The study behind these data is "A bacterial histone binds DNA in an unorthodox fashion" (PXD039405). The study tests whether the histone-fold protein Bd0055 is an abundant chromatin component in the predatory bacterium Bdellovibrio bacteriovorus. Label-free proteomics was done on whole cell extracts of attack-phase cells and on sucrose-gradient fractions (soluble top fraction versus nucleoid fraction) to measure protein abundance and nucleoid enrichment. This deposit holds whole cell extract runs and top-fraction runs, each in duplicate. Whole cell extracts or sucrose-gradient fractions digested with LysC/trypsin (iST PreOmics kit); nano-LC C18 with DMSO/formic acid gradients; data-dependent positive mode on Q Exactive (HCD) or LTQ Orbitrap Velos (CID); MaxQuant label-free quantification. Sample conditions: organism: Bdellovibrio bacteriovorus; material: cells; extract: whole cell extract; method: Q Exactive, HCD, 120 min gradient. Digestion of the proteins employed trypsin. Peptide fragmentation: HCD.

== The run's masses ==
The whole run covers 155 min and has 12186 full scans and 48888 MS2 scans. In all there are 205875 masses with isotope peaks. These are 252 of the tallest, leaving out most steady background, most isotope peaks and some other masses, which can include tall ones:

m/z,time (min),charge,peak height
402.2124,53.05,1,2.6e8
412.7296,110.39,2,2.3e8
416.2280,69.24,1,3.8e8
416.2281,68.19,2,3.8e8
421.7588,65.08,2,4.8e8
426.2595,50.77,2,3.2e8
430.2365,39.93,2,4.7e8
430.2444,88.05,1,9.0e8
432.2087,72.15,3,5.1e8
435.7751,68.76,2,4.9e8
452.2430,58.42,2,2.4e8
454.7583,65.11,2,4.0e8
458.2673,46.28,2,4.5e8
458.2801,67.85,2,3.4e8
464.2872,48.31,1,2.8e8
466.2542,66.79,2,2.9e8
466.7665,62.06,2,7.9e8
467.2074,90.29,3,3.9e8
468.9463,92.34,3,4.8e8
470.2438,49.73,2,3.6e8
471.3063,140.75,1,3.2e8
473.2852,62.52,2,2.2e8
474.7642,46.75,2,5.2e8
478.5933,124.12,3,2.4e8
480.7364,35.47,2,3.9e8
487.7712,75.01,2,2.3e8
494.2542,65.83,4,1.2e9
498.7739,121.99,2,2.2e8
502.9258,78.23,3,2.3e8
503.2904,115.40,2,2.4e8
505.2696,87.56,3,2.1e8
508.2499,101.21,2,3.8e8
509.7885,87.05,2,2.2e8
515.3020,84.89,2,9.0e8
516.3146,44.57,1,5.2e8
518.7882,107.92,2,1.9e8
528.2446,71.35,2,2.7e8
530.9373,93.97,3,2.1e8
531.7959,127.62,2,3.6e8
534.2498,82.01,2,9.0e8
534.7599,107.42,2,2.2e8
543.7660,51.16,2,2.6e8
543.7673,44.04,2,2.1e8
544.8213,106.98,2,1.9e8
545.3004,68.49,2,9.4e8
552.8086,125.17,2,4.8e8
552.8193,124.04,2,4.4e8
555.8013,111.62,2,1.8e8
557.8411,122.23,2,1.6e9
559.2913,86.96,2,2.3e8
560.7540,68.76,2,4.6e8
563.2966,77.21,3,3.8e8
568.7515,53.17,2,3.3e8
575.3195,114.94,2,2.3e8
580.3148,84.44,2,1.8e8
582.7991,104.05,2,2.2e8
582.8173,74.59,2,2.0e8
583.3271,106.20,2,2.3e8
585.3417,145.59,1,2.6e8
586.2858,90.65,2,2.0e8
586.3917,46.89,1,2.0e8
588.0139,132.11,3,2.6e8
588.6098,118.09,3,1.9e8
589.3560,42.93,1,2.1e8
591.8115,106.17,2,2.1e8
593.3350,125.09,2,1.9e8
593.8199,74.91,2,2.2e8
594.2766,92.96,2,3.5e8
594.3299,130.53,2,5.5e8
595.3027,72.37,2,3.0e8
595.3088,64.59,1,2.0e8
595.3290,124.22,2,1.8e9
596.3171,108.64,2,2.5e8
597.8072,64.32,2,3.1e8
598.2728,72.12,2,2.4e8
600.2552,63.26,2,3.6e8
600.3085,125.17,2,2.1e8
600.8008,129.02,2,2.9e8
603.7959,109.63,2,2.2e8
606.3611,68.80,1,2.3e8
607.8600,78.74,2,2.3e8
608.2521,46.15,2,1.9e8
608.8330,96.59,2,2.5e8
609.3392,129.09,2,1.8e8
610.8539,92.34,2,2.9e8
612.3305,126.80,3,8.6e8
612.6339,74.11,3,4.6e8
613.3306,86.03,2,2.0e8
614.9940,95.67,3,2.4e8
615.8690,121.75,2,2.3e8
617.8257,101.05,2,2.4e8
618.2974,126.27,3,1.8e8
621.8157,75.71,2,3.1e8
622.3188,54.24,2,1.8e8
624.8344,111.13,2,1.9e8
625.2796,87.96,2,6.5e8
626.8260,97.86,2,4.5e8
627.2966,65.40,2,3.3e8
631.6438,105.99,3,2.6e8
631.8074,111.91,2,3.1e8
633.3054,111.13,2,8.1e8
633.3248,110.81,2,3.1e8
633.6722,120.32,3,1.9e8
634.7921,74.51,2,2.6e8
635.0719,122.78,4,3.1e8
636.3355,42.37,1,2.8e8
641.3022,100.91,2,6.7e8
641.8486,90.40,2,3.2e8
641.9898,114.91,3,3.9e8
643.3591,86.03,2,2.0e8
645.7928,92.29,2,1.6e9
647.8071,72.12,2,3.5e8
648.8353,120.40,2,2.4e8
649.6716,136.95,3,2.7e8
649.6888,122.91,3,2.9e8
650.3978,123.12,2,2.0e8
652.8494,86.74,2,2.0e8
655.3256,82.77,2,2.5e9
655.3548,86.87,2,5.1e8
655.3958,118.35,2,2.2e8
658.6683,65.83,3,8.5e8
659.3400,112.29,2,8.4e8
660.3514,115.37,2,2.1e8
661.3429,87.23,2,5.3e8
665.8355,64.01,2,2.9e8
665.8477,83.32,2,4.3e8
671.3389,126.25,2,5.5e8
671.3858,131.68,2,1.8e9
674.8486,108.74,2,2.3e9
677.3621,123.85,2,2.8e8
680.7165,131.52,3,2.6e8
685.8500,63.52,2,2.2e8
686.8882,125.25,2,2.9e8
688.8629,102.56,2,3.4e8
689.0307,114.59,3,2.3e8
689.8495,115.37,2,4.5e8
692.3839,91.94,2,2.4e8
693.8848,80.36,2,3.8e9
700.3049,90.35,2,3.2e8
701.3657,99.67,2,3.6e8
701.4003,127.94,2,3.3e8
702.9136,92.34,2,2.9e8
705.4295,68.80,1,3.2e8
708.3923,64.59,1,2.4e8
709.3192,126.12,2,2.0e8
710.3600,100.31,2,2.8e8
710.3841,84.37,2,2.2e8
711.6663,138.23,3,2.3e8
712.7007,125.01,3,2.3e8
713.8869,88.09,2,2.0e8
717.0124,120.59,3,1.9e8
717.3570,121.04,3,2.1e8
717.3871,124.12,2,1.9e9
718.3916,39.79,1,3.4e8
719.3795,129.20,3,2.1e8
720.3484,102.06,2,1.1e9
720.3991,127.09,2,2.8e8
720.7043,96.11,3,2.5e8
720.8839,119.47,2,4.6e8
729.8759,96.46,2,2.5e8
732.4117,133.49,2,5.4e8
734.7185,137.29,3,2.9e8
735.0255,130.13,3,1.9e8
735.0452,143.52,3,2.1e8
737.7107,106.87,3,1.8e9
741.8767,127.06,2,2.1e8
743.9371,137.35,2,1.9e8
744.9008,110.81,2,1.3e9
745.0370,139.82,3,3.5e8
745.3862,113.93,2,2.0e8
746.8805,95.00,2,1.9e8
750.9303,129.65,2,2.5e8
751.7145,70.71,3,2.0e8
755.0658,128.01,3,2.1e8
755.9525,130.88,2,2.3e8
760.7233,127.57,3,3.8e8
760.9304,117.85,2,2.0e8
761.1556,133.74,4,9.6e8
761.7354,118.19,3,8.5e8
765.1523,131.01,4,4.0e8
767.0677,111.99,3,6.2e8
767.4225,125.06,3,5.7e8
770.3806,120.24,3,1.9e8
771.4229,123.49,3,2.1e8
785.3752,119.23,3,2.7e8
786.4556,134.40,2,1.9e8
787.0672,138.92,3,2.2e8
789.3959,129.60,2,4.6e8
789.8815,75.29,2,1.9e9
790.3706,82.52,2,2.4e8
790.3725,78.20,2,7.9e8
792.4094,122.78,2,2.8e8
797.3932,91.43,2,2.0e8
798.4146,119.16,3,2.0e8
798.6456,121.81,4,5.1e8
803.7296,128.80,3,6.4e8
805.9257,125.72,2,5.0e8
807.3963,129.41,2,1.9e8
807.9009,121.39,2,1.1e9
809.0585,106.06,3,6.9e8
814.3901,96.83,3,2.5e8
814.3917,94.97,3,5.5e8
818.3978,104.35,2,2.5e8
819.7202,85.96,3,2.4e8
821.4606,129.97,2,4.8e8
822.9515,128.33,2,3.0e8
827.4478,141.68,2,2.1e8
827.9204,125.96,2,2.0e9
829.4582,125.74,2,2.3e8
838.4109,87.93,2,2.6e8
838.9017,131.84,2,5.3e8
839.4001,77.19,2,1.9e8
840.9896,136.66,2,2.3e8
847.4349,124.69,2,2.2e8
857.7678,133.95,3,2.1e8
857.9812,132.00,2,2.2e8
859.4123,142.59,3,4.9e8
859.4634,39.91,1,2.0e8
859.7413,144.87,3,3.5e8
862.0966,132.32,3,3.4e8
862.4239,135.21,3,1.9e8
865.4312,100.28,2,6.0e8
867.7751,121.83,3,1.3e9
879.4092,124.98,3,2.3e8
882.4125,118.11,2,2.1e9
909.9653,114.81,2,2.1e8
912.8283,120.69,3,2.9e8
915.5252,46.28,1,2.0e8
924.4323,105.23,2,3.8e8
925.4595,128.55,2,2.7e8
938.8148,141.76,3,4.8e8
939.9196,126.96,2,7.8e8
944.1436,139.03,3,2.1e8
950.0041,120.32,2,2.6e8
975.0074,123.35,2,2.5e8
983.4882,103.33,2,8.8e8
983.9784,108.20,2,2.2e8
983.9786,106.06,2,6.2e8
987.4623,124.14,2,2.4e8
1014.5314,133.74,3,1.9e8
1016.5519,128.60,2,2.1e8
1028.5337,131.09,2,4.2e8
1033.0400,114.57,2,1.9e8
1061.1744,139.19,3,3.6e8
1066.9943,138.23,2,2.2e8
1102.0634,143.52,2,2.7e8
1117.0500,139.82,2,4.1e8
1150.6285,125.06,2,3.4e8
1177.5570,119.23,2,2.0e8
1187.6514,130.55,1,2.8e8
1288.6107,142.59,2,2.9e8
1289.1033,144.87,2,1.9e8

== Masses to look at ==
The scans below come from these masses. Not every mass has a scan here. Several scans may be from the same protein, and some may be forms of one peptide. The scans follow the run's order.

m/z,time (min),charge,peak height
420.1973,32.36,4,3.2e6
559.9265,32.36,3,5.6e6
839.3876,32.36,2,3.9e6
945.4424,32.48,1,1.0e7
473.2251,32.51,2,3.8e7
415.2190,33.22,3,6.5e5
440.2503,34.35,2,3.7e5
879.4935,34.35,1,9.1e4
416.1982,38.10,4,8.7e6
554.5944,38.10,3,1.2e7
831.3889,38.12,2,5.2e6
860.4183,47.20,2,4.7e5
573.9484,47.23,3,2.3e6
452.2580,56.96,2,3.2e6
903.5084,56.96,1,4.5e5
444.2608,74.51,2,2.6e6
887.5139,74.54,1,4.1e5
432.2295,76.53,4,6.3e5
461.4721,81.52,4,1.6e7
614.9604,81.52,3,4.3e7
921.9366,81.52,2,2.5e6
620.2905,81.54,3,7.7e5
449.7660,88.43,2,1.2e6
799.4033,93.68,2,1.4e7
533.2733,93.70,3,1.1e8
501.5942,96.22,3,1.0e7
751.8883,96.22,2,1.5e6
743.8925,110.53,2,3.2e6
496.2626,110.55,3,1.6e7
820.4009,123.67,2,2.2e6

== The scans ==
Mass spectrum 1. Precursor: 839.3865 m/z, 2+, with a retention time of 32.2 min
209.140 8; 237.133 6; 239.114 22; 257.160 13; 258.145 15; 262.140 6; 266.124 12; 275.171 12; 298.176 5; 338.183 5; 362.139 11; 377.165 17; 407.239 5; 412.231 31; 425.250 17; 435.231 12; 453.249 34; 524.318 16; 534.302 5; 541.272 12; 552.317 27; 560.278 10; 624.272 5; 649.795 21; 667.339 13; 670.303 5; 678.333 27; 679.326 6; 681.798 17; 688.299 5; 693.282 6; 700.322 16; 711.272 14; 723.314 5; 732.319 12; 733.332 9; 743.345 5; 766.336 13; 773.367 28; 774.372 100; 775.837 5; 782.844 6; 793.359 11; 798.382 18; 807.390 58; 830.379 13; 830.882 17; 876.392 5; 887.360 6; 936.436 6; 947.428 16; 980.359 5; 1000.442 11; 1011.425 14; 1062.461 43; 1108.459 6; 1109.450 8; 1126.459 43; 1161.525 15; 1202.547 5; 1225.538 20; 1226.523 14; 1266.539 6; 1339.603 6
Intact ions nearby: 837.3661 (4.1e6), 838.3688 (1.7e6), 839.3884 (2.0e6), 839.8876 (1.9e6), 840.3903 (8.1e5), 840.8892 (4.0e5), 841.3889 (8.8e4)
Hits:
1) LTTHVDAM[+15.9949]DHEHQK	very high, 99%
Protein: Hemerythrin-like domain-containing protein (Bd3532, Q6MHK9)
Interpreted peaks:
* 807.390 = precursor-64(2+)
* 1062.461 = y9-64
* 1126.459 = y9
* 453.249 = b4
* 412.231 = y3
* 552.317 = b5
* 678.333 = y5
* 239.114 = internal-TH
* 649.795 = y11-64(2+)
* 1225.538 = y10
* 681.798 = y11(2+)
* 425.250 = a4
* 830.882 = precursor-17(2+)
* 524.318 = a5
* 947.428 = y8-64
* 700.322 = y12-64(2+)
* 1161.525 = y10-64
* 258.145 = y2-17
* 1011.425 = y8
* 667.339 = b6
* 830.379 = precursor-18(2+)
* 257.160 = y2-18
* 766.336 = b13(2+)
* 275.171 = y2
* 266.124 = internal-HQ
* 541.272 = y4
* 435.231 = b4-18
* 732.319 = y12(2+)
* 1000.442 = b9
* 793.359 = y6
* 209.140 = internal-HV-28
* 1109.450 = y9-17
* 1266.539 = b11
* 237.133 = internal-HV
* 782.844 = y13(2+)
* 1108.459 = y9-18
* 1339.603 = b12-64
* 876.392 = y7-64
* 298.176 = b3-18
* 534.302 = b5-18
* 338.183 = internal-THV
* 723.314 = y12-18(2+)
* 1202.547 = b11-64

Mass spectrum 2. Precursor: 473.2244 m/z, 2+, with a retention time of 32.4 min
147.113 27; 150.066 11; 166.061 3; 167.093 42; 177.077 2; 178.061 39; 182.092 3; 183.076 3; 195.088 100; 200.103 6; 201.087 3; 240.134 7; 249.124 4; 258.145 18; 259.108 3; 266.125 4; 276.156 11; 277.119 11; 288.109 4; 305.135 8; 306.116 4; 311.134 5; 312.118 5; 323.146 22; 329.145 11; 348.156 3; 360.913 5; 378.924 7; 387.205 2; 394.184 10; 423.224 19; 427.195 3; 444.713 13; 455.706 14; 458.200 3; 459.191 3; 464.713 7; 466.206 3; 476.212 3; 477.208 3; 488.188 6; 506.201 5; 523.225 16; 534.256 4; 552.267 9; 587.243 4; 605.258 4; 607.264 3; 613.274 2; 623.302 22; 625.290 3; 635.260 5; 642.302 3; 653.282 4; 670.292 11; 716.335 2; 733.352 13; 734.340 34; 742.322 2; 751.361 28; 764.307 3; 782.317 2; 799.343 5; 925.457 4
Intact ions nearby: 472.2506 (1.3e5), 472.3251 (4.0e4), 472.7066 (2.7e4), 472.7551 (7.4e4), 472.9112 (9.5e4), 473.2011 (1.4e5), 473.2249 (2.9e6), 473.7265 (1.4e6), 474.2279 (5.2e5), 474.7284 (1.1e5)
Hits:
1) GHQAEFEK	very high, 99%
Protein: Hemerythrin-like domain-containing protein (Bd3532, Q6MHK9)
Interpreted peaks:
* 195.088 = b2
* 167.093 = a2
* 734.340 = y6-17
* 751.361 = y6
* 147.113 = y1
* 323.146 = b3
* 623.302 = y5
* 423.224 = y3
* 258.145 = y2-18
* 523.225 = b5
* 444.713 = y7(2+)
* 733.352 = y6-18
* 276.156 = y2
* 277.119 = internal-EF
* 329.145 = internal-QAE
* 670.292 = b6
* 394.184 = b4
* 552.267 = y4
* 305.135 = b3-18
* 464.713 = precursor-17(2+)
* 200.103 = internal-QA
* 799.343 = b7
* 506.201 = b5-17
* 311.134 = internal-QAE-18
* 266.125 = internal-HQ
* 249.124 = internal-EF-28
* 306.116 = b3-17
* 534.256 = y4-18
* 476.212 = internal-QAEF
* 642.302 = a6
* 348.156 = internal-AEF
* 201.087 = internal-AE
* 466.206 = internal-HQAE
* 183.076 = internal-AE-18
* 259.108 = internal-EF-18
* 782.317 = b7-17
* 177.077 = b2-18

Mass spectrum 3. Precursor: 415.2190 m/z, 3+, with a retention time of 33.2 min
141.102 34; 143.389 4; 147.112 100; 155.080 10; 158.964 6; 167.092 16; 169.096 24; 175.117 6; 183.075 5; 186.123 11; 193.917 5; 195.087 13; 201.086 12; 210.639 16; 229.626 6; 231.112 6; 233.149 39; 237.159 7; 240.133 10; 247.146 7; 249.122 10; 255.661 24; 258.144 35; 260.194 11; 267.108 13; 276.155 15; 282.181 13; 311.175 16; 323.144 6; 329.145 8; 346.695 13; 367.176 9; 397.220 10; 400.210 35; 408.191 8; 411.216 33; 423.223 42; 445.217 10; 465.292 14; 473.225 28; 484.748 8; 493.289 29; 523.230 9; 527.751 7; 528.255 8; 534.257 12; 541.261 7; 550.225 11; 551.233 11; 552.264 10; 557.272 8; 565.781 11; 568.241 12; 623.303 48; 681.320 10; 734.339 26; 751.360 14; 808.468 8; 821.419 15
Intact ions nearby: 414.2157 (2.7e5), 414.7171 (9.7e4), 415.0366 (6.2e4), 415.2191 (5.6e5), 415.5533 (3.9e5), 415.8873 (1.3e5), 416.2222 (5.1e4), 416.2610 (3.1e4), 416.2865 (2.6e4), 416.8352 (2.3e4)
Compared with scan 2, the neutral mass is about 298.20 Da heavier. Shared peaks include that scan's y1, y2, y3, y4, y5 and y6. Shifted by that mass: scan 2's b2 to 493.289 (b4 here), b5 to 821.419 (b7 here).
Hits:
1) LK[+57.0215]GHQAEFEK	moderate, 65%
2) LKGH[+57.0215]QAEFEK	very low, 5%
Same sequence; the site is what is uncertain.
Protein: Hemerythrin-like domain-containing protein (Bd3532, Q6MHK9), if the peptide is right
Interpreted peaks, assuming the first:
* 147.112 = y1
* 623.303 = y5
* 423.223 = y3
* 258.144 = y2-18
* 141.102 = b2-18(2+)
* 411.216 = b7(2+)
* 493.289 = b4
* 473.225 = y8(2+)
* 734.339 = y6-17
* 311.175 = b5(2+)
* 167.092 = internal-GH-28
* 276.155 = y2
* 821.419 = b7
* 751.360 = y6
* 465.292 = a4
* 282.181 = b2-17
* 195.087 = internal-GH
* 346.695 = b6(2+)
* 534.257 = y4-18
* 201.086 = internal-AE
* 565.781 = y9(2+)
* 552.264 = y4
* 367.176 = y6-18(2+)
* 557.272 = y9-17(2+)
* 329.145 = internal-QAE
* 484.748 = b8(2+)
* 247.146 = b4(2+)
* 323.144 = internal-GHQ
* 183.075 = internal-AE-18

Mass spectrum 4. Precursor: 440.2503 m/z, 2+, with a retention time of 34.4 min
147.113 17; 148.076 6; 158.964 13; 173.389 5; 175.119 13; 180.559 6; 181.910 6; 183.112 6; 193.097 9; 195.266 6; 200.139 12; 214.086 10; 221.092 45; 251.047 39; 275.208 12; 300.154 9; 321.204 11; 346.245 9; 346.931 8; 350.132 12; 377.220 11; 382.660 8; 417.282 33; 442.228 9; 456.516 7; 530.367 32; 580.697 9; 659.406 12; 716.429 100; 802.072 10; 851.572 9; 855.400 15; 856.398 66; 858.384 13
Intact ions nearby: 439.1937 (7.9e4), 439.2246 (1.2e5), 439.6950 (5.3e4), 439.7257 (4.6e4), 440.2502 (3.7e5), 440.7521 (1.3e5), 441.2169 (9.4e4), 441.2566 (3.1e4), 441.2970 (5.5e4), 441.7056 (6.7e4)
Hits:
1) YGEIAAKK	very high, 99%
Protein: Hemerythrin-like domain-containing protein (Bd3532, Q6MHK9)
Interpreted peaks:
* 716.429 = y7
* 221.092 = b2
* 417.282 = y4
* 530.367 = y5
* 147.113 = y1
* 200.139 = internal-AK
* 659.406 = y6
* 275.208 = y2
* 350.132 = b3
* 321.204 = y6-18(2+)
* 300.154 = internal-GEI
* 346.245 = y3
* 193.097 = a2

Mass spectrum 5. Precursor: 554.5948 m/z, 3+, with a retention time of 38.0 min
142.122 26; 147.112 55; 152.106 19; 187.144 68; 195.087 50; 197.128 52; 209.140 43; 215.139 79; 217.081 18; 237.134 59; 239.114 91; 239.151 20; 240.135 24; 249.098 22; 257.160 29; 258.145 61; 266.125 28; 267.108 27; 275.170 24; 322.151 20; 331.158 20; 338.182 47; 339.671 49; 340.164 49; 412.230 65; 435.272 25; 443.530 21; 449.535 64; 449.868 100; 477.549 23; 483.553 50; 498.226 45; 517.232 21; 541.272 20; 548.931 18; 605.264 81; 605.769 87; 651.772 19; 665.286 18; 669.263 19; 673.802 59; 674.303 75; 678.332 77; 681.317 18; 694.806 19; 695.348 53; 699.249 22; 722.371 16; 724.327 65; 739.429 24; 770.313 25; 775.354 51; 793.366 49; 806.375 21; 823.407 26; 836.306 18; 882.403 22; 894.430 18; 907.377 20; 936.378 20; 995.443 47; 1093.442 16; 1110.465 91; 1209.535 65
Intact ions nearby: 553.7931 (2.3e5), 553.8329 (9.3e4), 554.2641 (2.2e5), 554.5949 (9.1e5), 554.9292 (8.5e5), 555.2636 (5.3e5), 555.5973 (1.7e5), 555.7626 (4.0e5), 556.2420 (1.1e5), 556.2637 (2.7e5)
Compared with scan 1, the neutral mass is about 16.00 Da lighter. Shared peaks include that scan's y2, y3, y4, y5 and y6. Shifted by that mass, divided by the ion's charge: scan 1's y8 to 995.443, y9 to 1110.465, y10 to 1209.535, y11(2+) to 673.802, y12(2+) to 724.327.
Hits:
1) LTTHVDAMDHEHQK	very high, 99%
Protein: Hemerythrin-like domain-containing protein (Bd3532, Q6MHK9)
Interpreted peaks:
* 449.868 = y11(3+) iso1
* 1110.465 = y9
* 239.114 = internal-TH
* 605.769 = y10(2+) iso1
* 605.264 = y10(2+)
* 215.139 = b2
* 678.332 = y5
* 674.303 = y11(2+) iso1
* 187.144 = a2
* 724.327 = y12(2+)
* 1209.535 = y10
* 412.230 = y3
* 449.535 = y11(3+)
* 258.145 = y2-17
* 673.802 = y11(2+)
* 237.134 = internal-HV
* 147.112 = y1
* 197.128 = b2-18
* 775.354 = y6-18
* 339.671 = y5(2+)
* 340.164 = internal-TTH
* 793.366 = y6
* 338.182 = internal-THV
* 995.443 = y8
* 498.226 = y8(2+)
* 209.140 = internal-HV-28
* 257.160 = y2-18
* 266.125 = internal-HQ
* 267.108 = internal-HE
* 275.170 = y2
* 249.098 = internal-HE-18
* 907.377 = y7-17
* 541.272 = y4
* 322.151 = internal-TTH-18
* 331.158 = y5-17(2+)
* 665.286 = y11-17(2+)
* 1093.442 = y9-17

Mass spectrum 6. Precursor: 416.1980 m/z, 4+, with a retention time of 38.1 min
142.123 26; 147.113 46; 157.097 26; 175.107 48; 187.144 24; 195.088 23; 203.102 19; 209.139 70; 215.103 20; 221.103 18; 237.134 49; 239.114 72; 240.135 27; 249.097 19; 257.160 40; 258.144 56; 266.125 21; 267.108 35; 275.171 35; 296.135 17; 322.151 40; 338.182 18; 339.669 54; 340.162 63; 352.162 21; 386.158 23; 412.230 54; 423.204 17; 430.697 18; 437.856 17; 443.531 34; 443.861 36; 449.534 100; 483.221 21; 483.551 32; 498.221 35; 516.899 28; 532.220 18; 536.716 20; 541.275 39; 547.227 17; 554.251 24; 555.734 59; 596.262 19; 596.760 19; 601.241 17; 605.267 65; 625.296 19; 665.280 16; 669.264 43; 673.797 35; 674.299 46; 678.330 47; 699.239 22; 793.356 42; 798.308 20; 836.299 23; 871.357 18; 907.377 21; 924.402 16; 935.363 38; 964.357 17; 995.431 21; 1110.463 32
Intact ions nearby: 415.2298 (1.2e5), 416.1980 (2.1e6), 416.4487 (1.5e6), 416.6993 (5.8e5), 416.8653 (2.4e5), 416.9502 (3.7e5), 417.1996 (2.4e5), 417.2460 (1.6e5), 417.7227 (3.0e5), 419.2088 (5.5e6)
The same neutral mass as scan 5, at another charge and at about the same time. The peaks in common include that scan's y5(2+), y6, y8, y8(2+), y9, y10(2+), y11(2+) and y11(3+).
Hits:
1) LTTHVDAMDHEHQK	very high, 99%
Protein: Hemerythrin-like domain-containing protein (Bd3532, Q6MHK9)
Interpreted peaks:
* 449.534 = y11(3+)
* 239.114 = internal-TH
* 209.139 = internal-HV-28
* 605.267 = y10(2+)
* 340.162 = internal-TTH
* 555.734 = y9(2+)
* 258.144 = y2-17
* 412.230 = y3
* 339.669 = y5(2+)
* 237.134 = internal-HV
* 175.107 = internal-TT-28
* 678.330 = y5
* 147.113 = y1
* 674.299 = y11(2+) iso1
* 793.356 = y6
* 322.151 = internal-TTH-18
* 257.160 = y2-18
* 541.275 = y4
* 275.171 = y2
* 673.797 = y11(2+)
* 267.108 = internal-HE
* 498.221 = y8(2+)
* 1110.463 = y9
* 483.551 = y12(3+) iso1
* 516.899 = y13(3+)
* 187.144 = a2
* 266.125 = internal-HQ
* 995.431 = y8
* 483.221 = y12(3+)
* 907.377 = y7-17
* 352.162 = internal-HVD
* 215.103 = internal-VD
* 596.760 = y10-17(2+)
* 249.097 = internal-HE-18
* 203.102 = internal-TT
* 596.262 = y10-18(2+)
* 221.103 = internal-TH-18
* 338.182 = internal-THV
* 924.402 = y7
* 665.280 = y11-17(2+)

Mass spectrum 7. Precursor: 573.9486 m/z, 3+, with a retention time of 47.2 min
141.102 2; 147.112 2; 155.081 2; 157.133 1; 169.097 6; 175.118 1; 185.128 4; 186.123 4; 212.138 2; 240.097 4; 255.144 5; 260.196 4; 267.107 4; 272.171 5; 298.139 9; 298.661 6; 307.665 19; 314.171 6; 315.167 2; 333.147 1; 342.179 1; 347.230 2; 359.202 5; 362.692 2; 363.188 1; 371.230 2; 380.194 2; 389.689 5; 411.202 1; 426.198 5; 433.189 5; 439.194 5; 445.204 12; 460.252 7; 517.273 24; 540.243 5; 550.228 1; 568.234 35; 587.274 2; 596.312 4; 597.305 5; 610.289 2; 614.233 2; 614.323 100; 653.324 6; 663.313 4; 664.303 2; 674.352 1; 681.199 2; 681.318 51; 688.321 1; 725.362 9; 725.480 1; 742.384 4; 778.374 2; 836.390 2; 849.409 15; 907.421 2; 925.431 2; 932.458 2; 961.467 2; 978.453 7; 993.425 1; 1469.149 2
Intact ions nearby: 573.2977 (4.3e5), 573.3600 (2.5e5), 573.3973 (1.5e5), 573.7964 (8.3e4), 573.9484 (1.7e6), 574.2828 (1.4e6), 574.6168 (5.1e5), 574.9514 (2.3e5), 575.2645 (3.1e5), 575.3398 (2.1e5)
Hits:
1) ATEHEIPAEQPGTSPR	very high, 99%
Protein: Putative sulfatase (Bd2884, Q6MJ97)
Interpreted peaks:
* 614.323 = y6
* 681.318 = b6
* 568.234 = b5
* 517.273 = y5
* 307.665 = y6(2+)
* 849.409 = b8
* 298.139 = internal-PAE
* 725.362 = y7-17
* 460.252 = y4
* 978.453 = b9
* 653.324 = a6
* 169.097 = internal-PA
* 298.661 = y6-18(2+)
* 439.194 = b4
* 540.243 = a5
* 272.171 = y2
* 389.689 = b7(2+)
* 255.144 = y2-17
* 426.198 = internal-PAEQ
* 359.202 = y3
* 663.313 = b6-18
* 596.312 = y6-18
* 267.107 = internal-EH
* 742.384 = y7
* 141.102 = internal-PA-28
* 155.081 = b2-18
* 778.374 = b7
* 362.692 = y7-18(2+)
* 380.194 = internal-HEI
* 925.431 = y9-17
* 550.228 = b5-18
* 175.118 = y1
* 342.179 = y3-17

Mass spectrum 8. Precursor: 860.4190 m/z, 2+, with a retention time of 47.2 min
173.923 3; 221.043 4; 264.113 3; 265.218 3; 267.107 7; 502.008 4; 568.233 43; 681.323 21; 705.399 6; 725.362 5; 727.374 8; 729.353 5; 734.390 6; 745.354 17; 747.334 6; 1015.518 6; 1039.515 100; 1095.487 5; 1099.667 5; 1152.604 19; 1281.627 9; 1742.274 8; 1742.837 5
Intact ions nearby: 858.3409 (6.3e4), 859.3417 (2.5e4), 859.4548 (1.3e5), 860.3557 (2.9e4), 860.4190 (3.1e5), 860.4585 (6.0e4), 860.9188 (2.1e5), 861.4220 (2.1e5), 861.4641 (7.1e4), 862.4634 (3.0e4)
Hits:
1) ATEHEIPAEQPGTSPR	low, 60%
Protein: Putative sulfatase (Bd2884, Q6MJ97), if the peptide is right
Interpreted peaks:
* 1039.515 = y10
* 568.233 = b5
* 681.323 = b6
* 1152.604 = y11
* 1281.627 = y12
* 267.107 = internal-EH
* 725.362 = y7-17

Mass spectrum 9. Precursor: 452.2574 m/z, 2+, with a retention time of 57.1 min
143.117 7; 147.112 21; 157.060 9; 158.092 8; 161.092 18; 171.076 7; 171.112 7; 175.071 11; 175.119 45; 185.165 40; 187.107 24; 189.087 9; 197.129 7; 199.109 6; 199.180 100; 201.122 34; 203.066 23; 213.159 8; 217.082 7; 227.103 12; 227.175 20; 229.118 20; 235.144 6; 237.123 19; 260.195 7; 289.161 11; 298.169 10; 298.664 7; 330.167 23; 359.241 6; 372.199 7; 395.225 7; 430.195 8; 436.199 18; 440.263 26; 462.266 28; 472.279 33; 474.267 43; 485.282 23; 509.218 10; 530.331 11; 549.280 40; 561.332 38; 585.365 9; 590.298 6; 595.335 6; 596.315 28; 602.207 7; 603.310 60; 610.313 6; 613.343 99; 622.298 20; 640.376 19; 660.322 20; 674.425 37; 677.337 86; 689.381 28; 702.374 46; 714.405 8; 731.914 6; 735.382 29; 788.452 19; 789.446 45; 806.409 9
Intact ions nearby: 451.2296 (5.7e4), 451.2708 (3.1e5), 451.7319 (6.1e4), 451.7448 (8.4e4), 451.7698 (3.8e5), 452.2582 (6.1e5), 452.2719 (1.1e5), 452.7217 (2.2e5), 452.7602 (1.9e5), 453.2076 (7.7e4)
Hits:
1) LIQIM[+15.9949]NR	very high, 99%
Protein: Hemerythrin-like domain-containing protein (Bd3532, Q6MHK9)
Interpreted peaks:
* 199.180 = a2
* 613.343 = y5-64
* 677.337 = y5
* 175.119 = y1
* 549.280 = y4
* 485.282 = y4-64
* 227.175 = b2
* 436.199 = y3
* 289.161 = y2
* 158.092 = y1-17
* 372.199 = y3-64

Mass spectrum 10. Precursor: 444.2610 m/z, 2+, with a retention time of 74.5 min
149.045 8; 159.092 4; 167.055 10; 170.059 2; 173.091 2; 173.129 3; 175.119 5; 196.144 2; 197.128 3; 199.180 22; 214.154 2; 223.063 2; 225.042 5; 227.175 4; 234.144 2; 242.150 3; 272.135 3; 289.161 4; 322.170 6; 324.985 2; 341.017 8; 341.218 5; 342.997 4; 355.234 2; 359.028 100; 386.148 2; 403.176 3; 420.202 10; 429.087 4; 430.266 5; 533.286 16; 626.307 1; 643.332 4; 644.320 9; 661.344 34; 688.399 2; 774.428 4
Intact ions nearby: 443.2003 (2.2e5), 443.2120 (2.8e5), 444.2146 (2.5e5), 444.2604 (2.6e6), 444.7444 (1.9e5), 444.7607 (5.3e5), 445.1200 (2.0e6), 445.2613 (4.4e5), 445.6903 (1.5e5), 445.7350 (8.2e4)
Compared with scan 9, the neutral mass is about 15.99 Da lighter. Recurring here: that scan's b2, y1 and y2. Moved by the same mass: scan 9's y3 to 420.202, y4 to 533.286, y5 to 661.344.
Hits:
1) LIQIMNR	very high, 99%
Protein: Hemerythrin-like domain-containing protein (Bd3532, Q6MHK9)
Interpreted peaks:
* 661.344 = y5
* 199.180 = a2
* 533.286 = y4
* 420.202 = y3
* 644.320 = y5-17
* 175.119 = y1
* 227.175 = b2
* 289.161 = y2
* 774.428 = y6
* 272.135 = y2-17
* 403.176 = y3-17
* 355.234 = b3

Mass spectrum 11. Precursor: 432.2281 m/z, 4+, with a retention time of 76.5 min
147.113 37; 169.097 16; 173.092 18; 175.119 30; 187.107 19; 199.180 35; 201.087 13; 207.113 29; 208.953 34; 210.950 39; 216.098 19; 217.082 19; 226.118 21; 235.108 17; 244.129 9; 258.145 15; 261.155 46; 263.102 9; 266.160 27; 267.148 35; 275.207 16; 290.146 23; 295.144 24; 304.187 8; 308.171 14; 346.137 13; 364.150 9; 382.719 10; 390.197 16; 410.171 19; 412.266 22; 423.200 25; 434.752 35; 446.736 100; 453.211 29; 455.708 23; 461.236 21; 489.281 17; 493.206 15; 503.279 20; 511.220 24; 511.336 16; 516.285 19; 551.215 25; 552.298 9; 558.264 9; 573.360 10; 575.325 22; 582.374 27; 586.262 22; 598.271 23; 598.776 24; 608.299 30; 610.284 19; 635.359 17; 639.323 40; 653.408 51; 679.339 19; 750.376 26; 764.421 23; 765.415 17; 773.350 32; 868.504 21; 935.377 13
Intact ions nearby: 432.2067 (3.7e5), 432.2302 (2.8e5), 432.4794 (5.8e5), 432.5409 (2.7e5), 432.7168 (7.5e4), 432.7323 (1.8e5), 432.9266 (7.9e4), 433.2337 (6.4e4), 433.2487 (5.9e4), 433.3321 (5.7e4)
Hits:
1) FFDTLAYSQAAVHKK	very high, 99%
Protein: Hemerythrin-like domain-containing protein (Bd3532, Q6MHK9)
Interpreted peaks:
* 653.408 = y6
* 147.113 = y1
* 267.148 = a2
* 434.752 = y8(2+)
* 582.374 = y5
* 511.220 = b4
* 295.144 = b2
* 412.266 = y3
* 868.504 = y8
* 410.171 = b3
* 516.285 = y9(2+)
* 275.207 = y2
* 511.336 = y4
* 493.206 = b4-18
* 308.171 = internal-AVH
* 346.137 = internal-FDT-18
* 382.719 = y7-17(2+)
* 364.150 = internal-FDT

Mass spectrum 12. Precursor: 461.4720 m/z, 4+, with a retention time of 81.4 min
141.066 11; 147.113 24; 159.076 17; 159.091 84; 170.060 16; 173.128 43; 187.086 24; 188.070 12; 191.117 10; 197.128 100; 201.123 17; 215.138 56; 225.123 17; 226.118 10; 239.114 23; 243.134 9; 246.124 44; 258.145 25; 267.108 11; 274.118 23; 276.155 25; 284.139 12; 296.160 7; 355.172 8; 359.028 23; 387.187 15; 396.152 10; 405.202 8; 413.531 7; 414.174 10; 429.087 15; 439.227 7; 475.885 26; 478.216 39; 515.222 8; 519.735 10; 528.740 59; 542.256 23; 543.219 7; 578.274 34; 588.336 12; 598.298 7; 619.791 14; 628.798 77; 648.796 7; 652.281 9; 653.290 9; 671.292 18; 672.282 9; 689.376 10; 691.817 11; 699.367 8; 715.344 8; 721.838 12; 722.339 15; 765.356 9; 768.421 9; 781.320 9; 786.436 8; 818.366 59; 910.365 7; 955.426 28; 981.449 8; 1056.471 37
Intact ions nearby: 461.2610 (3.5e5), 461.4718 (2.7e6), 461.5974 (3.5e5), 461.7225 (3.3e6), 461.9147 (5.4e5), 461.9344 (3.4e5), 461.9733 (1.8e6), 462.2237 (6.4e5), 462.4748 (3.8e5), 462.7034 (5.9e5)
Hits:
1) ELASWTVTHFEHEEK	very high, 99%
Protein: Hemerythrin-like domain-containing protein (Bd3532, Q6MHK9)
Interpreted peaks:
* 159.091 = imm. W
* 628.798 = y10(2+)
* 818.366 = y6
* 528.740 = y8(2+)
* 215.138 = a2
* 246.124 = internal-SW-28
* 173.128 = internal-TV-28
* 478.216 = y7(2+)
* 1056.471 = y8
* 578.274 = y9(2+)
* 955.426 = y7
* 258.145 = y2-18
* 276.155 = y2
* 147.113 = y1
* 239.114 = internal-TH
* 274.118 = internal-SW
* 542.256 = y4
* 671.292 = y5
* 159.076 = internal-AS
* 225.123 = b2-18
* 201.123 = internal-TV
* 387.187 = y3-18
* 722.339 = y11(2+) iso1
* 619.791 = y10-18(2+)
* 721.838 = y11(2+)
* 267.108 = internal-EH
* 141.066 = internal-AS-18
* 414.174 = internal-HFE
* 519.735 = y8-18(2+)
* 396.152 = internal-EHE
* 653.290 = y5-18
* 243.134 = b2
* 765.356 = y12(2+)
* 405.202 = y3
* 515.222 = internal-THFE
* 296.160 = b3-18
* 439.227 = internal-TVTH
* 543.219 = internal-FEHE

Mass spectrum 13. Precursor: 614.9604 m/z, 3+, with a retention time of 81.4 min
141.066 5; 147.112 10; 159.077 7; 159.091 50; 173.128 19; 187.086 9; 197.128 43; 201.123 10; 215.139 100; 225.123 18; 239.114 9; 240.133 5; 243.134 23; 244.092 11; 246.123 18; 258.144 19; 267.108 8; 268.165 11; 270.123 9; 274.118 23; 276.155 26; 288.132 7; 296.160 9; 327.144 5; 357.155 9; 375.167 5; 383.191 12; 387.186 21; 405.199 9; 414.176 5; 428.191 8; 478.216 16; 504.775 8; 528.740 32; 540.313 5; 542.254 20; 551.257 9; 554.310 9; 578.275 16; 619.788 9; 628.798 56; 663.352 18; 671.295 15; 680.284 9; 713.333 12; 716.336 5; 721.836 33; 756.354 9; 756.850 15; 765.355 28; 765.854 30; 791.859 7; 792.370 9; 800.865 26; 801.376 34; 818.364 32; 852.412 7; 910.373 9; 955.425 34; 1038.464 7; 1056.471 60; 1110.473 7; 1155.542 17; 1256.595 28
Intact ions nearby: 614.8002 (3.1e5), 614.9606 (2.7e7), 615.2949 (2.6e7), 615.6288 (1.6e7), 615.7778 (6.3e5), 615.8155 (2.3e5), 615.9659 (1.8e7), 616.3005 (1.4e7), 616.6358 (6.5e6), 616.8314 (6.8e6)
The same neutral mass as scan 12, at another charge and at about the same time. The peaks in common include that scan's y7, y7(2+), y8, y8(2+), y9(2+), y10(2+), y11(2+) and y12(2+).
Hits:
1) ELASWTVTHFEHEEK	very high, 99%
Protein: Hemerythrin-like domain-containing protein (Bd3532, Q6MHK9)
Interpreted peaks:
* 215.139 = a2
* 1056.471 = y8
* 628.798 = y10(2+)
* 159.091 = imm. W
* 955.425 = y7
* 721.836 = y11(2+)
* 528.740 = y8(2+)
* 818.364 = y6
* 765.854 = y12(2+) iso1
* 765.355 = y12(2+)
* 1256.595 = y10
* 800.865 = y13(2+)
* 276.155 = y2
* 243.134 = b2
* 274.118 = internal-SW
* 387.186 = y3-18
* 542.254 = y4
* 258.144 = y2-18
* 173.128 = internal-TV-28
* 225.123 = b2-18
* 246.123 = internal-SW-28
* 1155.542 = y9
* 578.275 = y9(2+)
* 478.216 = y7(2+)
* 671.295 = y5
* 756.850 = y12-17(2+)
* 713.333 = y11-17(2+)
* 383.191 = b4-18
* 201.123 = internal-TV
* 147.112 = y1
* 405.199 = y3
* 357.155 = internal-SWT-18
* 619.788 = y10-18(2+)
* 239.114 = internal-TH
* 296.160 = b3-18
* 270.123 = internal-WT-18
* 756.354 = y12-18(2+)
* 267.108 = internal-EH
* 159.077 = internal-AS
* 288.132 = internal-WT
* 791.859 = y13-18(2+)
* 1038.464 = y8-18
* 327.144 = y5-18(2+)
* 375.167 = internal-SWT
* 414.176 = internal-HFE
* 141.066 = internal-AS-18

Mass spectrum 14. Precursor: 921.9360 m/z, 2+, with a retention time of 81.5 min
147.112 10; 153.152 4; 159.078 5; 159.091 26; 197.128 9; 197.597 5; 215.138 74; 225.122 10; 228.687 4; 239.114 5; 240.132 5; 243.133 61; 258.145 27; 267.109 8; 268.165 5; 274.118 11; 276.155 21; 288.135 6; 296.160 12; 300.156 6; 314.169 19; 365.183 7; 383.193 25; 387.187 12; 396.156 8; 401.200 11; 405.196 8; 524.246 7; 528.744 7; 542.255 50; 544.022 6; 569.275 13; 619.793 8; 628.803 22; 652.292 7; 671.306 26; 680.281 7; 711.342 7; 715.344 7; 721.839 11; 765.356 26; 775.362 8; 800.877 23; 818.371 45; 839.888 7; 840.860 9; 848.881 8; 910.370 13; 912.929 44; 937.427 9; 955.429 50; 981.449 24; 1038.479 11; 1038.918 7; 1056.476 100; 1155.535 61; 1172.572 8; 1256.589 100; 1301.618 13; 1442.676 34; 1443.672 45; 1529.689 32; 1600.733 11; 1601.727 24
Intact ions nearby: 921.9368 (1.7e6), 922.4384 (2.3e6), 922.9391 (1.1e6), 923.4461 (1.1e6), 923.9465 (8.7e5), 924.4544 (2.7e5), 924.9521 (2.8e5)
Same neutral mass as scan 12, at another charge and at about the same time. The peaks in common include scan 12's y5, y6, y7, y8, y8(2+), y10(2+), y11(2+) and y12(2+).
Hits:
1) ELASWTVTHFEHEEK	very high, 99%
Protein: Hemerythrin-like domain-containing protein (Bd3532, Q6MHK9)
Interpreted peaks:
* 1056.476 = y8
* 1256.589 = y10
* 215.138 = a2
* 243.133 = b2
* 1155.535 = y9
* 955.429 = y7
* 542.255 = y4
* 1443.672 = y11 iso1
* 818.371 = y6
* 912.929 = precursor-18(2+)
* 1442.676 = y11
* 1529.689 = y12
* 258.145 = y2-18
* 765.356 = y12(2+)
* 671.306 = y5
* 159.091 = imm. W
* 383.193 = b4-18
* 800.877 = y13(2+)
* 628.803 = y10(2+)
* 276.155 = y2
* 314.169 = b3
* 1301.618 = b11
* 569.275 = b5-18
* 387.187 = y3-18
* 296.160 = b3-18
* 274.118 = internal-SW
* 1600.733 = y13
* 401.200 = b4
* 721.839 = y11(2+)
* 1038.479 = y8-18
* 225.122 = b2-18
* 147.112 = y1
* 937.427 = y7-18
* 1172.572 = b10
* 848.881 = b14(2+)
* 619.793 = y10-18(2+)
* 267.109 = internal-EH
* 405.196 = y3
* 775.362 = b13-18(2+)
* 528.744 = y8(2+)
* 839.888 = b14-18(2+)
* 524.246 = y4-18
* 288.135 = internal-WT
* 159.078 = internal-AS
* 239.114 = internal-TH

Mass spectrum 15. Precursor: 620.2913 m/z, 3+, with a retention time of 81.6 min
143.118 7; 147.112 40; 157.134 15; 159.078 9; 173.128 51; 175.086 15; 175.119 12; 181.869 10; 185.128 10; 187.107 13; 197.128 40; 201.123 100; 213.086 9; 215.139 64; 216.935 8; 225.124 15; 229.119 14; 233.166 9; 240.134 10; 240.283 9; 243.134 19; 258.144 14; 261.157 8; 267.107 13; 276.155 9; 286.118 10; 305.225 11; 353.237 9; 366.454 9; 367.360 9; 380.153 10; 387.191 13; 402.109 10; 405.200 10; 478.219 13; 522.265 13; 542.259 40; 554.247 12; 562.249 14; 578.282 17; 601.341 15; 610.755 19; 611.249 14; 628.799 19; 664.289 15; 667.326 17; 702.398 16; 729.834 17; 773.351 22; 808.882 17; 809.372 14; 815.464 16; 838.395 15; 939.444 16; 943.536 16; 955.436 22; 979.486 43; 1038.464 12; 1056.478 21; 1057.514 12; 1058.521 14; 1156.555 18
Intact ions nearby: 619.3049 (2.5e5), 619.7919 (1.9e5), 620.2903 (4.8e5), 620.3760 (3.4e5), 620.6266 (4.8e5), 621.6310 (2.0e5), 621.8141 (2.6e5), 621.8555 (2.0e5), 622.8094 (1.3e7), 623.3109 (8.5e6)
Compared with scan 13, the neutral mass is about 15.99 Da heavier. Recurring here: scan 13's y2, y3, y4, y7, y7(2+), y8, y9(2+) and y10(2+). Moved by the same mass, divided by the ion's charge: scan 13's y11(2+) to 729.834, y12(2+) to 773.351.
Hits:
1) ELASW[+15.9949]TVTHFEHEEK	high, 90%
Protein: Hemerythrin-like domain-containing protein (Bd3532, Q6MHK9)
Interpreted peaks:
* 215.139 = a2
* 542.259 = y4
* 147.112 = y1
* 773.351 = y12(2+)
* 955.436 = y7
* 1056.478 = y8
* 628.799 = y10(2+)
* 243.134 = b2
* 578.282 = y9(2+)
* 808.882 = y13(2+)
* 729.834 = y11(2+)
* 225.124 = b2-18
* 258.144 = y2-18
* 478.219 = y7(2+)
* 387.191 = y3-18
* 1038.464 = y8-18
* 405.200 = y3
* 276.155 = y2

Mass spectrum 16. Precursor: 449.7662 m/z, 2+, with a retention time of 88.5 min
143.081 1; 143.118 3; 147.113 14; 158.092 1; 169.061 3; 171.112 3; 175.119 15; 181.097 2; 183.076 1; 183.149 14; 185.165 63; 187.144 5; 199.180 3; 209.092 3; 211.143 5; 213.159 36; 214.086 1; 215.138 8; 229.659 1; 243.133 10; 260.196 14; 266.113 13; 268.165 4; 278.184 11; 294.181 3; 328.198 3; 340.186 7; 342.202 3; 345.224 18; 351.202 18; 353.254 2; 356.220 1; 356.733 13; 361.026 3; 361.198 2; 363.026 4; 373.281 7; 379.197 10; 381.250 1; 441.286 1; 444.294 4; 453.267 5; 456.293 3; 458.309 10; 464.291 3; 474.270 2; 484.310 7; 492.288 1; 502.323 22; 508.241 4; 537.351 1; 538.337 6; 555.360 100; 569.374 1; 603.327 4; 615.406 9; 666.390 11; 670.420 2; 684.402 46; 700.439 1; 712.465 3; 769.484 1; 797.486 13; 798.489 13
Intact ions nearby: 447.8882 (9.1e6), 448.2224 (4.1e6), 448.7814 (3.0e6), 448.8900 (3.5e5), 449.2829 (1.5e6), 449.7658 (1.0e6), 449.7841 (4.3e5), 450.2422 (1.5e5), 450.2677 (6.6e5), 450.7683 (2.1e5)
Hits:
1) EGPIEILK	very high, 99%
Protein: Putative sulfatase (Bd2884, Q6MJ97)
Interpreted peaks:
* 502.323 = y4
* 147.113 = y1
* 260.196 = y2
* 356.733 = y6(2+)
* 266.113 = b3-18
* 379.197 = b4-18
* 615.406 = y5
* 484.310 = y4-18
* 340.186 = internal-PIE
* 373.281 = y3
* 453.267 = internal-PIEI
* 508.241 = b5-18
* 268.165 = internal-GPI
* 712.465 = y6
* 169.061 = b2-18
* 356.220 = internal-IEI
* 769.484 = y7

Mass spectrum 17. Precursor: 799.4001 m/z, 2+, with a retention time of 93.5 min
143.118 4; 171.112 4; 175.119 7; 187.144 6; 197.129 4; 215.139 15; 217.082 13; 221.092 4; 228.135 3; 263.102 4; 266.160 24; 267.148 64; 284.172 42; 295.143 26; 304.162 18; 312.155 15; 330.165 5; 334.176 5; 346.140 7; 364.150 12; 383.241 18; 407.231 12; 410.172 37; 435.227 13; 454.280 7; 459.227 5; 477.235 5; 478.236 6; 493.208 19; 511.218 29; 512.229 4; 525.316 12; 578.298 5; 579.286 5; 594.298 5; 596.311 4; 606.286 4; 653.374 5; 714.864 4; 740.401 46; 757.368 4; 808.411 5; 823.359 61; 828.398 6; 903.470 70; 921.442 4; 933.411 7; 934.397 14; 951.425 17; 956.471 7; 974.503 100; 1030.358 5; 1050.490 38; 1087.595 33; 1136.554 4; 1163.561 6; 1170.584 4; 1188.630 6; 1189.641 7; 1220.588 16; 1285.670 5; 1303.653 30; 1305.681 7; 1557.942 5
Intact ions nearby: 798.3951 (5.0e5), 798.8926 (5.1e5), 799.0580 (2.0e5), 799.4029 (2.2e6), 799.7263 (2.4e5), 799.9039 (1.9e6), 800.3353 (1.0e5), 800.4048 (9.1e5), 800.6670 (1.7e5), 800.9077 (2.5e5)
Against scan 11, this peptide measures about 128.10 Da lighter. Recurring here: scan 11's b2, b3 and b4. Shifted by that mass: scan 11's y3 to 284.172 (y2 here), y4 to 383.241 (y3 here), y5 to 454.280 (y4 here), y6 to 525.316 (y5 here), y8 to 740.401 (y7 here).
Hits:
1) FFDTLAYSQAAVHK	high, 90%
Protein: Hemerythrin-like domain-containing protein (Bd3532, Q6MHK9)
Interpreted peaks:
* 974.503 = y9
* 903.470 = y8
* 267.148 = a2
* 740.401 = y7
* 284.172 = y2
* 410.172 = b3
* 1087.595 = y10
* 1303.653 = y12
* 511.218 = b4
* 295.143 = b2
* 266.160 = y2-18
* 493.208 = b4-18
* 383.241 = y3
* 312.155 = internal-DTL-18
* 215.139 = internal-TL
* 435.227 = internal-LAYS
* 217.082 = internal-DT
* 525.316 = y5
* 364.150 = internal-FDT
* 454.280 = y4
* 346.140 = internal-FDT-18
* 1189.641 = y11 iso1
* 187.144 = internal-TL-28
* 1188.630 = y11
* 477.235 = internal-FDTL
* 653.374 = y6
* 1285.670 = y12-18
* 330.165 = internal-DTL
* 171.112 = internal-AV
* 143.118 = internal-AV-28
* 606.286 = b5-18
* 197.129 = internal-TL-18
* 263.102 = internal-FD

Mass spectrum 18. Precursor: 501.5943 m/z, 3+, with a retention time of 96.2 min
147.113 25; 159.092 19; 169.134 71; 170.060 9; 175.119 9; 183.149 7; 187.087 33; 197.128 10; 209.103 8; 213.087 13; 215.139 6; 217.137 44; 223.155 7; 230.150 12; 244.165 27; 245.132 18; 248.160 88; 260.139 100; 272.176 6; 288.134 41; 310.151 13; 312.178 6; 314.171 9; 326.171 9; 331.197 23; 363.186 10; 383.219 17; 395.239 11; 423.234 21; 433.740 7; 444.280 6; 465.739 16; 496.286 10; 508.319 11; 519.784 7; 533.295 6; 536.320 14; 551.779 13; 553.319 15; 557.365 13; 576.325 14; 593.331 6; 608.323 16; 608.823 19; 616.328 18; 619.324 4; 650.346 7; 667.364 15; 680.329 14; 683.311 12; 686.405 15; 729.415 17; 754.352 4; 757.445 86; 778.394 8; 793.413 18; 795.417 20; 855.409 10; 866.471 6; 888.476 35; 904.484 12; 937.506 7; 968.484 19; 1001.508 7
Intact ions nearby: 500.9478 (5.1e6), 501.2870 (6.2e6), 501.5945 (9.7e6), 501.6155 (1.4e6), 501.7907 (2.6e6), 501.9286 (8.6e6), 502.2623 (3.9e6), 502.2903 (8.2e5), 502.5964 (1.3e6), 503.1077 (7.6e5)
Hits:
1) TWLTAHIM[+15.9949]GIDTK	very high, 99%
Protein: Hemerythrin-like domain-containing protein (Bd3532, Q6MHK9)
Interpreted peaks:
* 260.139 = a2
* 248.160 = y2
* 288.134 = b2
* 147.113 = y1
* 423.234 = internal-LTAH
* 608.823 = y11(2+) iso1
* 159.092 = imm. W
* 793.413 = y7
* 616.328 = y6-64
* 729.415 = y7-64
* 465.739 = y8(2+)
* 608.323 = y11(2+)
* 576.325 = y11-64(2+)
* 680.329 = y6
* 310.151 = internal-TAH
* 551.779 = y10(2+)
* 230.150 = y2-18
* 363.186 = y3
* 433.740 = y8-64(2+)
* 1001.508 = y9
* 519.784 = y10-64(2+)
* 937.506 = y9-64
* 533.295 = y5
* 866.471 = y8-64
Likely co-fragmented peptide: LMAELLSPK/2 at m/z 501.29, with y2 244.165, b2 245.132, y3 331.197, y4 444.280, y5 557.365, y6 686.405, y7 757.445

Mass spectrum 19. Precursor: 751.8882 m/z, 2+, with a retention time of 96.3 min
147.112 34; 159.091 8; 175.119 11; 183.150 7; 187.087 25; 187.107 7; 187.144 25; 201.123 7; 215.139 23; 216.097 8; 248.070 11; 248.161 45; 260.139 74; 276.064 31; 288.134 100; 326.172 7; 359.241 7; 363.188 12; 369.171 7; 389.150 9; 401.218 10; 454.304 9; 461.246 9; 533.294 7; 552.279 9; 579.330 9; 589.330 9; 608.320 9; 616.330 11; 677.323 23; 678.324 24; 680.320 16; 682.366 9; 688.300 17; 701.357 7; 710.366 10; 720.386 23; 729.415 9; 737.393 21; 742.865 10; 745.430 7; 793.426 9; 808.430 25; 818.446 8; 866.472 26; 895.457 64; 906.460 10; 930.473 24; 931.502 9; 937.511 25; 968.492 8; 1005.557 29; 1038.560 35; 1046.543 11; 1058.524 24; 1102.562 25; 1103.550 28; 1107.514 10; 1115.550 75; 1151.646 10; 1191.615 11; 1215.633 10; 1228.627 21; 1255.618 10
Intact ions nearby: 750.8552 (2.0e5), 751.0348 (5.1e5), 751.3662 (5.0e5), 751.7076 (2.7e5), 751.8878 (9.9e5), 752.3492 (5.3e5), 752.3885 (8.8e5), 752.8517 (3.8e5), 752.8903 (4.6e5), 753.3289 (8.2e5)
Same neutral mass as scan 18, in a different charge state and at about the same time. Recurring here: scan 18's b2, y1, y2, y3, y5, y6, y7 and y11(2+).
Hits:
1) TWLTAHIM[+15.9949]GIDTK	very high, 99%
Protein: Hemerythrin-like domain-containing protein (Bd3532, Q6MHK9)
Interpreted peaks:
* 288.134 = b2
* 260.139 = a2
* 248.161 = y2
* 1038.560 = y10-64
* 147.112 = y1
* 866.472 = y8-64
* 1102.562 = y10
* 937.511 = y9-64
* 930.473 = y8
* 680.320 = y6
* 363.188 = y3
* 1191.615 = b11-64
* 616.330 = y6-64
* 401.218 = b3
* 1151.646 = y11-64
* 710.366 = b6
* 1215.633 = y11
* 1255.618 = b11
* 729.415 = y7-64
* 682.366 = a6
* 793.426 = y7
* 608.320 = y11(2+)
* 159.091 = imm. W
* 701.357 = y12(2+)
* 533.294 = y5

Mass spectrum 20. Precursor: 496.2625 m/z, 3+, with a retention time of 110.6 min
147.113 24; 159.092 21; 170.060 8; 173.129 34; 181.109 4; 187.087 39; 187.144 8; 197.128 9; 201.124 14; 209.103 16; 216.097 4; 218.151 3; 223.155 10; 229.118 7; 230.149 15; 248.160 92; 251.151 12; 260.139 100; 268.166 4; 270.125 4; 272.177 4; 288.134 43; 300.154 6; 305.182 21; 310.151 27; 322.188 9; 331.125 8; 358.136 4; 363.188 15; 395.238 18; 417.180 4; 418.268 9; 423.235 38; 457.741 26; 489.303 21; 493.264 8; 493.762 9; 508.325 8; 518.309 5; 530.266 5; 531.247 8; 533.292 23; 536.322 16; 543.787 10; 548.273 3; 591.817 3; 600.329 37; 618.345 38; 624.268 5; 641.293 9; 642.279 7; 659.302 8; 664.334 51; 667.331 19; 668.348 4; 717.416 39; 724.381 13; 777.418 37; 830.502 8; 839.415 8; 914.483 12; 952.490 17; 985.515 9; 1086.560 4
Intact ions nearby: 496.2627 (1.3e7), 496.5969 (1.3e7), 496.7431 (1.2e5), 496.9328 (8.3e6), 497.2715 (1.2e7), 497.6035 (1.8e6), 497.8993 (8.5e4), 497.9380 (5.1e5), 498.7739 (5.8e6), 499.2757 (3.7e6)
Compared with scan 18, this peptide measures about 16.00 Da lighter. Shared peaks include scan 18's b2, y1, y2, y3 and y5. Moved by the same mass, divided by the ion's charge: that scan's y6 to 664.334, y7 to 777.418, y8(2+) to 457.741, y9 to 985.515, y10(2+) to 543.787.
Hits:
1) TWLTAHIMGIDTK	very high, 99%
Protein: Hemerythrin-like domain-containing protein (Bd3532, Q6MHK9)
Interpreted peaks:
* 260.139 = a2
* 248.160 = y2
* 664.334 = y6
* 288.134 = b2
* 423.235 = internal-LTAH
* 600.329 = y11(2+)
* 777.418 = y7
* 310.151 = internal-TAH
* 457.741 = y8(2+)
* 147.113 = y1
* 533.292 = y5
* 159.092 = imm. W
* 209.103 = internal-AH
* 363.188 = y3
* 230.149 = y2-18
* 201.124 = internal-ID-28
* 914.483 = y8
* 251.151 = internal-HI
* 543.787 = y10(2+)
* 223.155 = internal-HI-28
* 493.762 = y9(2+) iso1
* 322.188 = internal-AHI
* 985.515 = y9
* 493.264 = y9(2+)
* 229.118 = internal-ID
* 417.180 = internal-MGID
* 181.109 = internal-AH-28
* 270.125 = b2-18
* 1086.560 = y10
* 591.817 = y11-17(2+)

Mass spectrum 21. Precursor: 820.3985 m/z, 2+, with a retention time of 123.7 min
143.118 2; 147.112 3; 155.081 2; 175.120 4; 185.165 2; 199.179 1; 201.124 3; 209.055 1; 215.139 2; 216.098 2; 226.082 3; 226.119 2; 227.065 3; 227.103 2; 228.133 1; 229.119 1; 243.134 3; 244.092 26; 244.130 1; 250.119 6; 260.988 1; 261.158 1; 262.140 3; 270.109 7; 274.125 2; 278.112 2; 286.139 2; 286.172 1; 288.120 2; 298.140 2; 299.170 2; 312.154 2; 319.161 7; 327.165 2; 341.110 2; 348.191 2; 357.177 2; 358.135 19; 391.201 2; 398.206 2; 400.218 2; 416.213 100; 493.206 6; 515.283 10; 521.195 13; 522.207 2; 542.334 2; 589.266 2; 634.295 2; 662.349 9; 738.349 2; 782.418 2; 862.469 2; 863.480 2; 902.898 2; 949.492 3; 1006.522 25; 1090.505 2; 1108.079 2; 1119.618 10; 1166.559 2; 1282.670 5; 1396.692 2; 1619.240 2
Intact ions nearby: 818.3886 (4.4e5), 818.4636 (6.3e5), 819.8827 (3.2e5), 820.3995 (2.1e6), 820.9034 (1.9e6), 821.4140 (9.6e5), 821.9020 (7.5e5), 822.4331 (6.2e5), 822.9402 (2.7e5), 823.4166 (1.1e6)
Hits:
1) DQNYLGSSIFVPGDK	very high, 99%
Protein: Putative sulfatase (Bd2884, Q6MJ97)
Interpreted peaks:
* 416.213 = y4
* 244.092 = b2
* 1006.522 = y10
* 358.135 = b3
* 521.195 = b4
* 515.283 = y5
* 1119.618 = y11
* 662.349 = y6
* 270.109 = internal-PGD
* 319.161 = y3
* 250.119 = internal-NY-28
* 493.206 = a4
* 1282.670 = y12
* 227.065 = b2-17
* 147.112 = y1
* 262.140 = y2
* 949.492 = y9
* 201.124 = internal-SI
* 226.082 = b2-18
* 278.112 = internal-NY
* 1396.692 = y13
* 862.469 = y8
* 341.110 = b3-17
* 155.081 = internal-PG
* 398.206 = y4-18
* 348.191 = internal-SIF
* 216.098 = a2
* 244.130 = y2-18
* 261.158 = internal-IF

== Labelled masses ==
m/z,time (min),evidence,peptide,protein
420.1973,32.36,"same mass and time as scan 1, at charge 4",LTTHVDAM[+15.9949]DHEHQK,Hemerythrin-like domain-containing protein (Q6MHK9)
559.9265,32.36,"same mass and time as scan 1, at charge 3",LTTHVDAM[+15.9949]DHEHQK,Hemerythrin-like domain-containing protein (Q6MHK9)
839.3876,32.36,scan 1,LTTHVDAM[+15.9949]DHEHQK,Hemerythrin-like domain-containing protein (Q6MHK9)
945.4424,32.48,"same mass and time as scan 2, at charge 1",GHQAEFEK,Hemerythrin-like domain-containing protein (Q6MHK9)
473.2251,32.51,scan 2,GHQAEFEK,Hemerythrin-like domain-containing protein (Q6MHK9)
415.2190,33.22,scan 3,LK[+57.0215]GHQAEFEK (uncertain),"Hemerythrin-like domain-containing protein (Q6MHK9), if the peptide is right"
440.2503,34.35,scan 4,YGEIAAKK,Hemerythrin-like domain-containing protein (Q6MHK9)
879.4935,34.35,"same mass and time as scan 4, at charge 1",YGEIAAKK,Hemerythrin-like domain-containing protein (Q6MHK9)
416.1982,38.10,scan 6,LTTHVDAMDHEHQK,Hemerythrin-like domain-containing protein (Q6MHK9)
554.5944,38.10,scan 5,LTTHVDAMDHEHQK,Hemerythrin-like domain-containing protein (Q6MHK9)
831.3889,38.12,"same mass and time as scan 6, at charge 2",LTTHVDAMDHEHQK,Hemerythrin-like domain-containing protein (Q6MHK9)
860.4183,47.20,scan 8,ATEHEIPAEQPGTSPR (uncertain),"Putative sulfatase (Q6MJ97), if the peptide is right"
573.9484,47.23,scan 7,ATEHEIPAEQPGTSPR,Putative sulfatase (Q6MJ97)
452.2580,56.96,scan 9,LIQIM[+15.9949]NR,Hemerythrin-like domain-containing protein (Q6MHK9)
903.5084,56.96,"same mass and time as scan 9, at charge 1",LIQIM[+15.9949]NR,Hemerythrin-like domain-containing protein (Q6MHK9)
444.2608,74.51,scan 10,LIQIMNR,Hemerythrin-like domain-containing protein (Q6MHK9)
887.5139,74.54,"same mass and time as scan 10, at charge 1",LIQIMNR,Hemerythrin-like domain-containing protein (Q6MHK9)
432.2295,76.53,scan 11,FFDTLAYSQAAVHKK,Hemerythrin-like domain-containing protein (Q6MHK9)
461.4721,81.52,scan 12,ELASWTVTHFEHEEK,Hemerythrin-like domain-containing protein (Q6MHK9)
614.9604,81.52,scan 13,ELASWTVTHFEHEEK,Hemerythrin-like domain-containing protein (Q6MHK9)
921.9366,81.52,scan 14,ELASWTVTHFEHEEK,Hemerythrin-like domain-containing protein (Q6MHK9)
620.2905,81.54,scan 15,ELASW[+15.9949]TVTHFEHEEK,Hemerythrin-like domain-containing protein (Q6MHK9)
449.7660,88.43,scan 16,EGPIEILK,Putative sulfatase (Q6MJ97)
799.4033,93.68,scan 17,FFDTLAYSQAAVHK,Hemerythrin-like domain-containing protein (Q6MHK9)
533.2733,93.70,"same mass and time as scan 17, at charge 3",FFDTLAYSQAAVHK,Hemerythrin-like domain-containing protein (Q6MHK9)
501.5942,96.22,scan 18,TWLTAHIM[+15.9949]GIDTK,Hemerythrin-like domain-containing protein (Q6MHK9)
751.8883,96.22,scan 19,TWLTAHIM[+15.9949]GIDTK,Hemerythrin-like domain-containing protein (Q6MHK9)
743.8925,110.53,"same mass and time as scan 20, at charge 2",TWLTAHIMGIDTK,Hemerythrin-like domain-containing protein (Q6MHK9)
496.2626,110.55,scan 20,TWLTAHIMGIDTK,Hemerythrin-like domain-containing protein (Q6MHK9)
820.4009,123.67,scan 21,DQNYLGSSIFVPGDK,Putative sulfatase (Q6MJ97)

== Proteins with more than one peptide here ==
- Scans 1, 2, 4, 5, 6, 9, 10, 11, 12, 13, 14, 15, 17, 18, 19 and 20: 8 peptides of Hemerythrin-like domain-containing protein (Bd3532, Q6MHK9). These scans cover residues 13-33, 53-82, 93-100 and 114-134 of its 136 residues. Scan 3 may belong here too.
- Scans 7, 16 and 21: 3 peptides of Putative sulfatase (Bd2884, Q6MJ97). These scans cover residues 458-465, 555-569 and 606-621 of its 650 residues. Scan 8 may belong here too.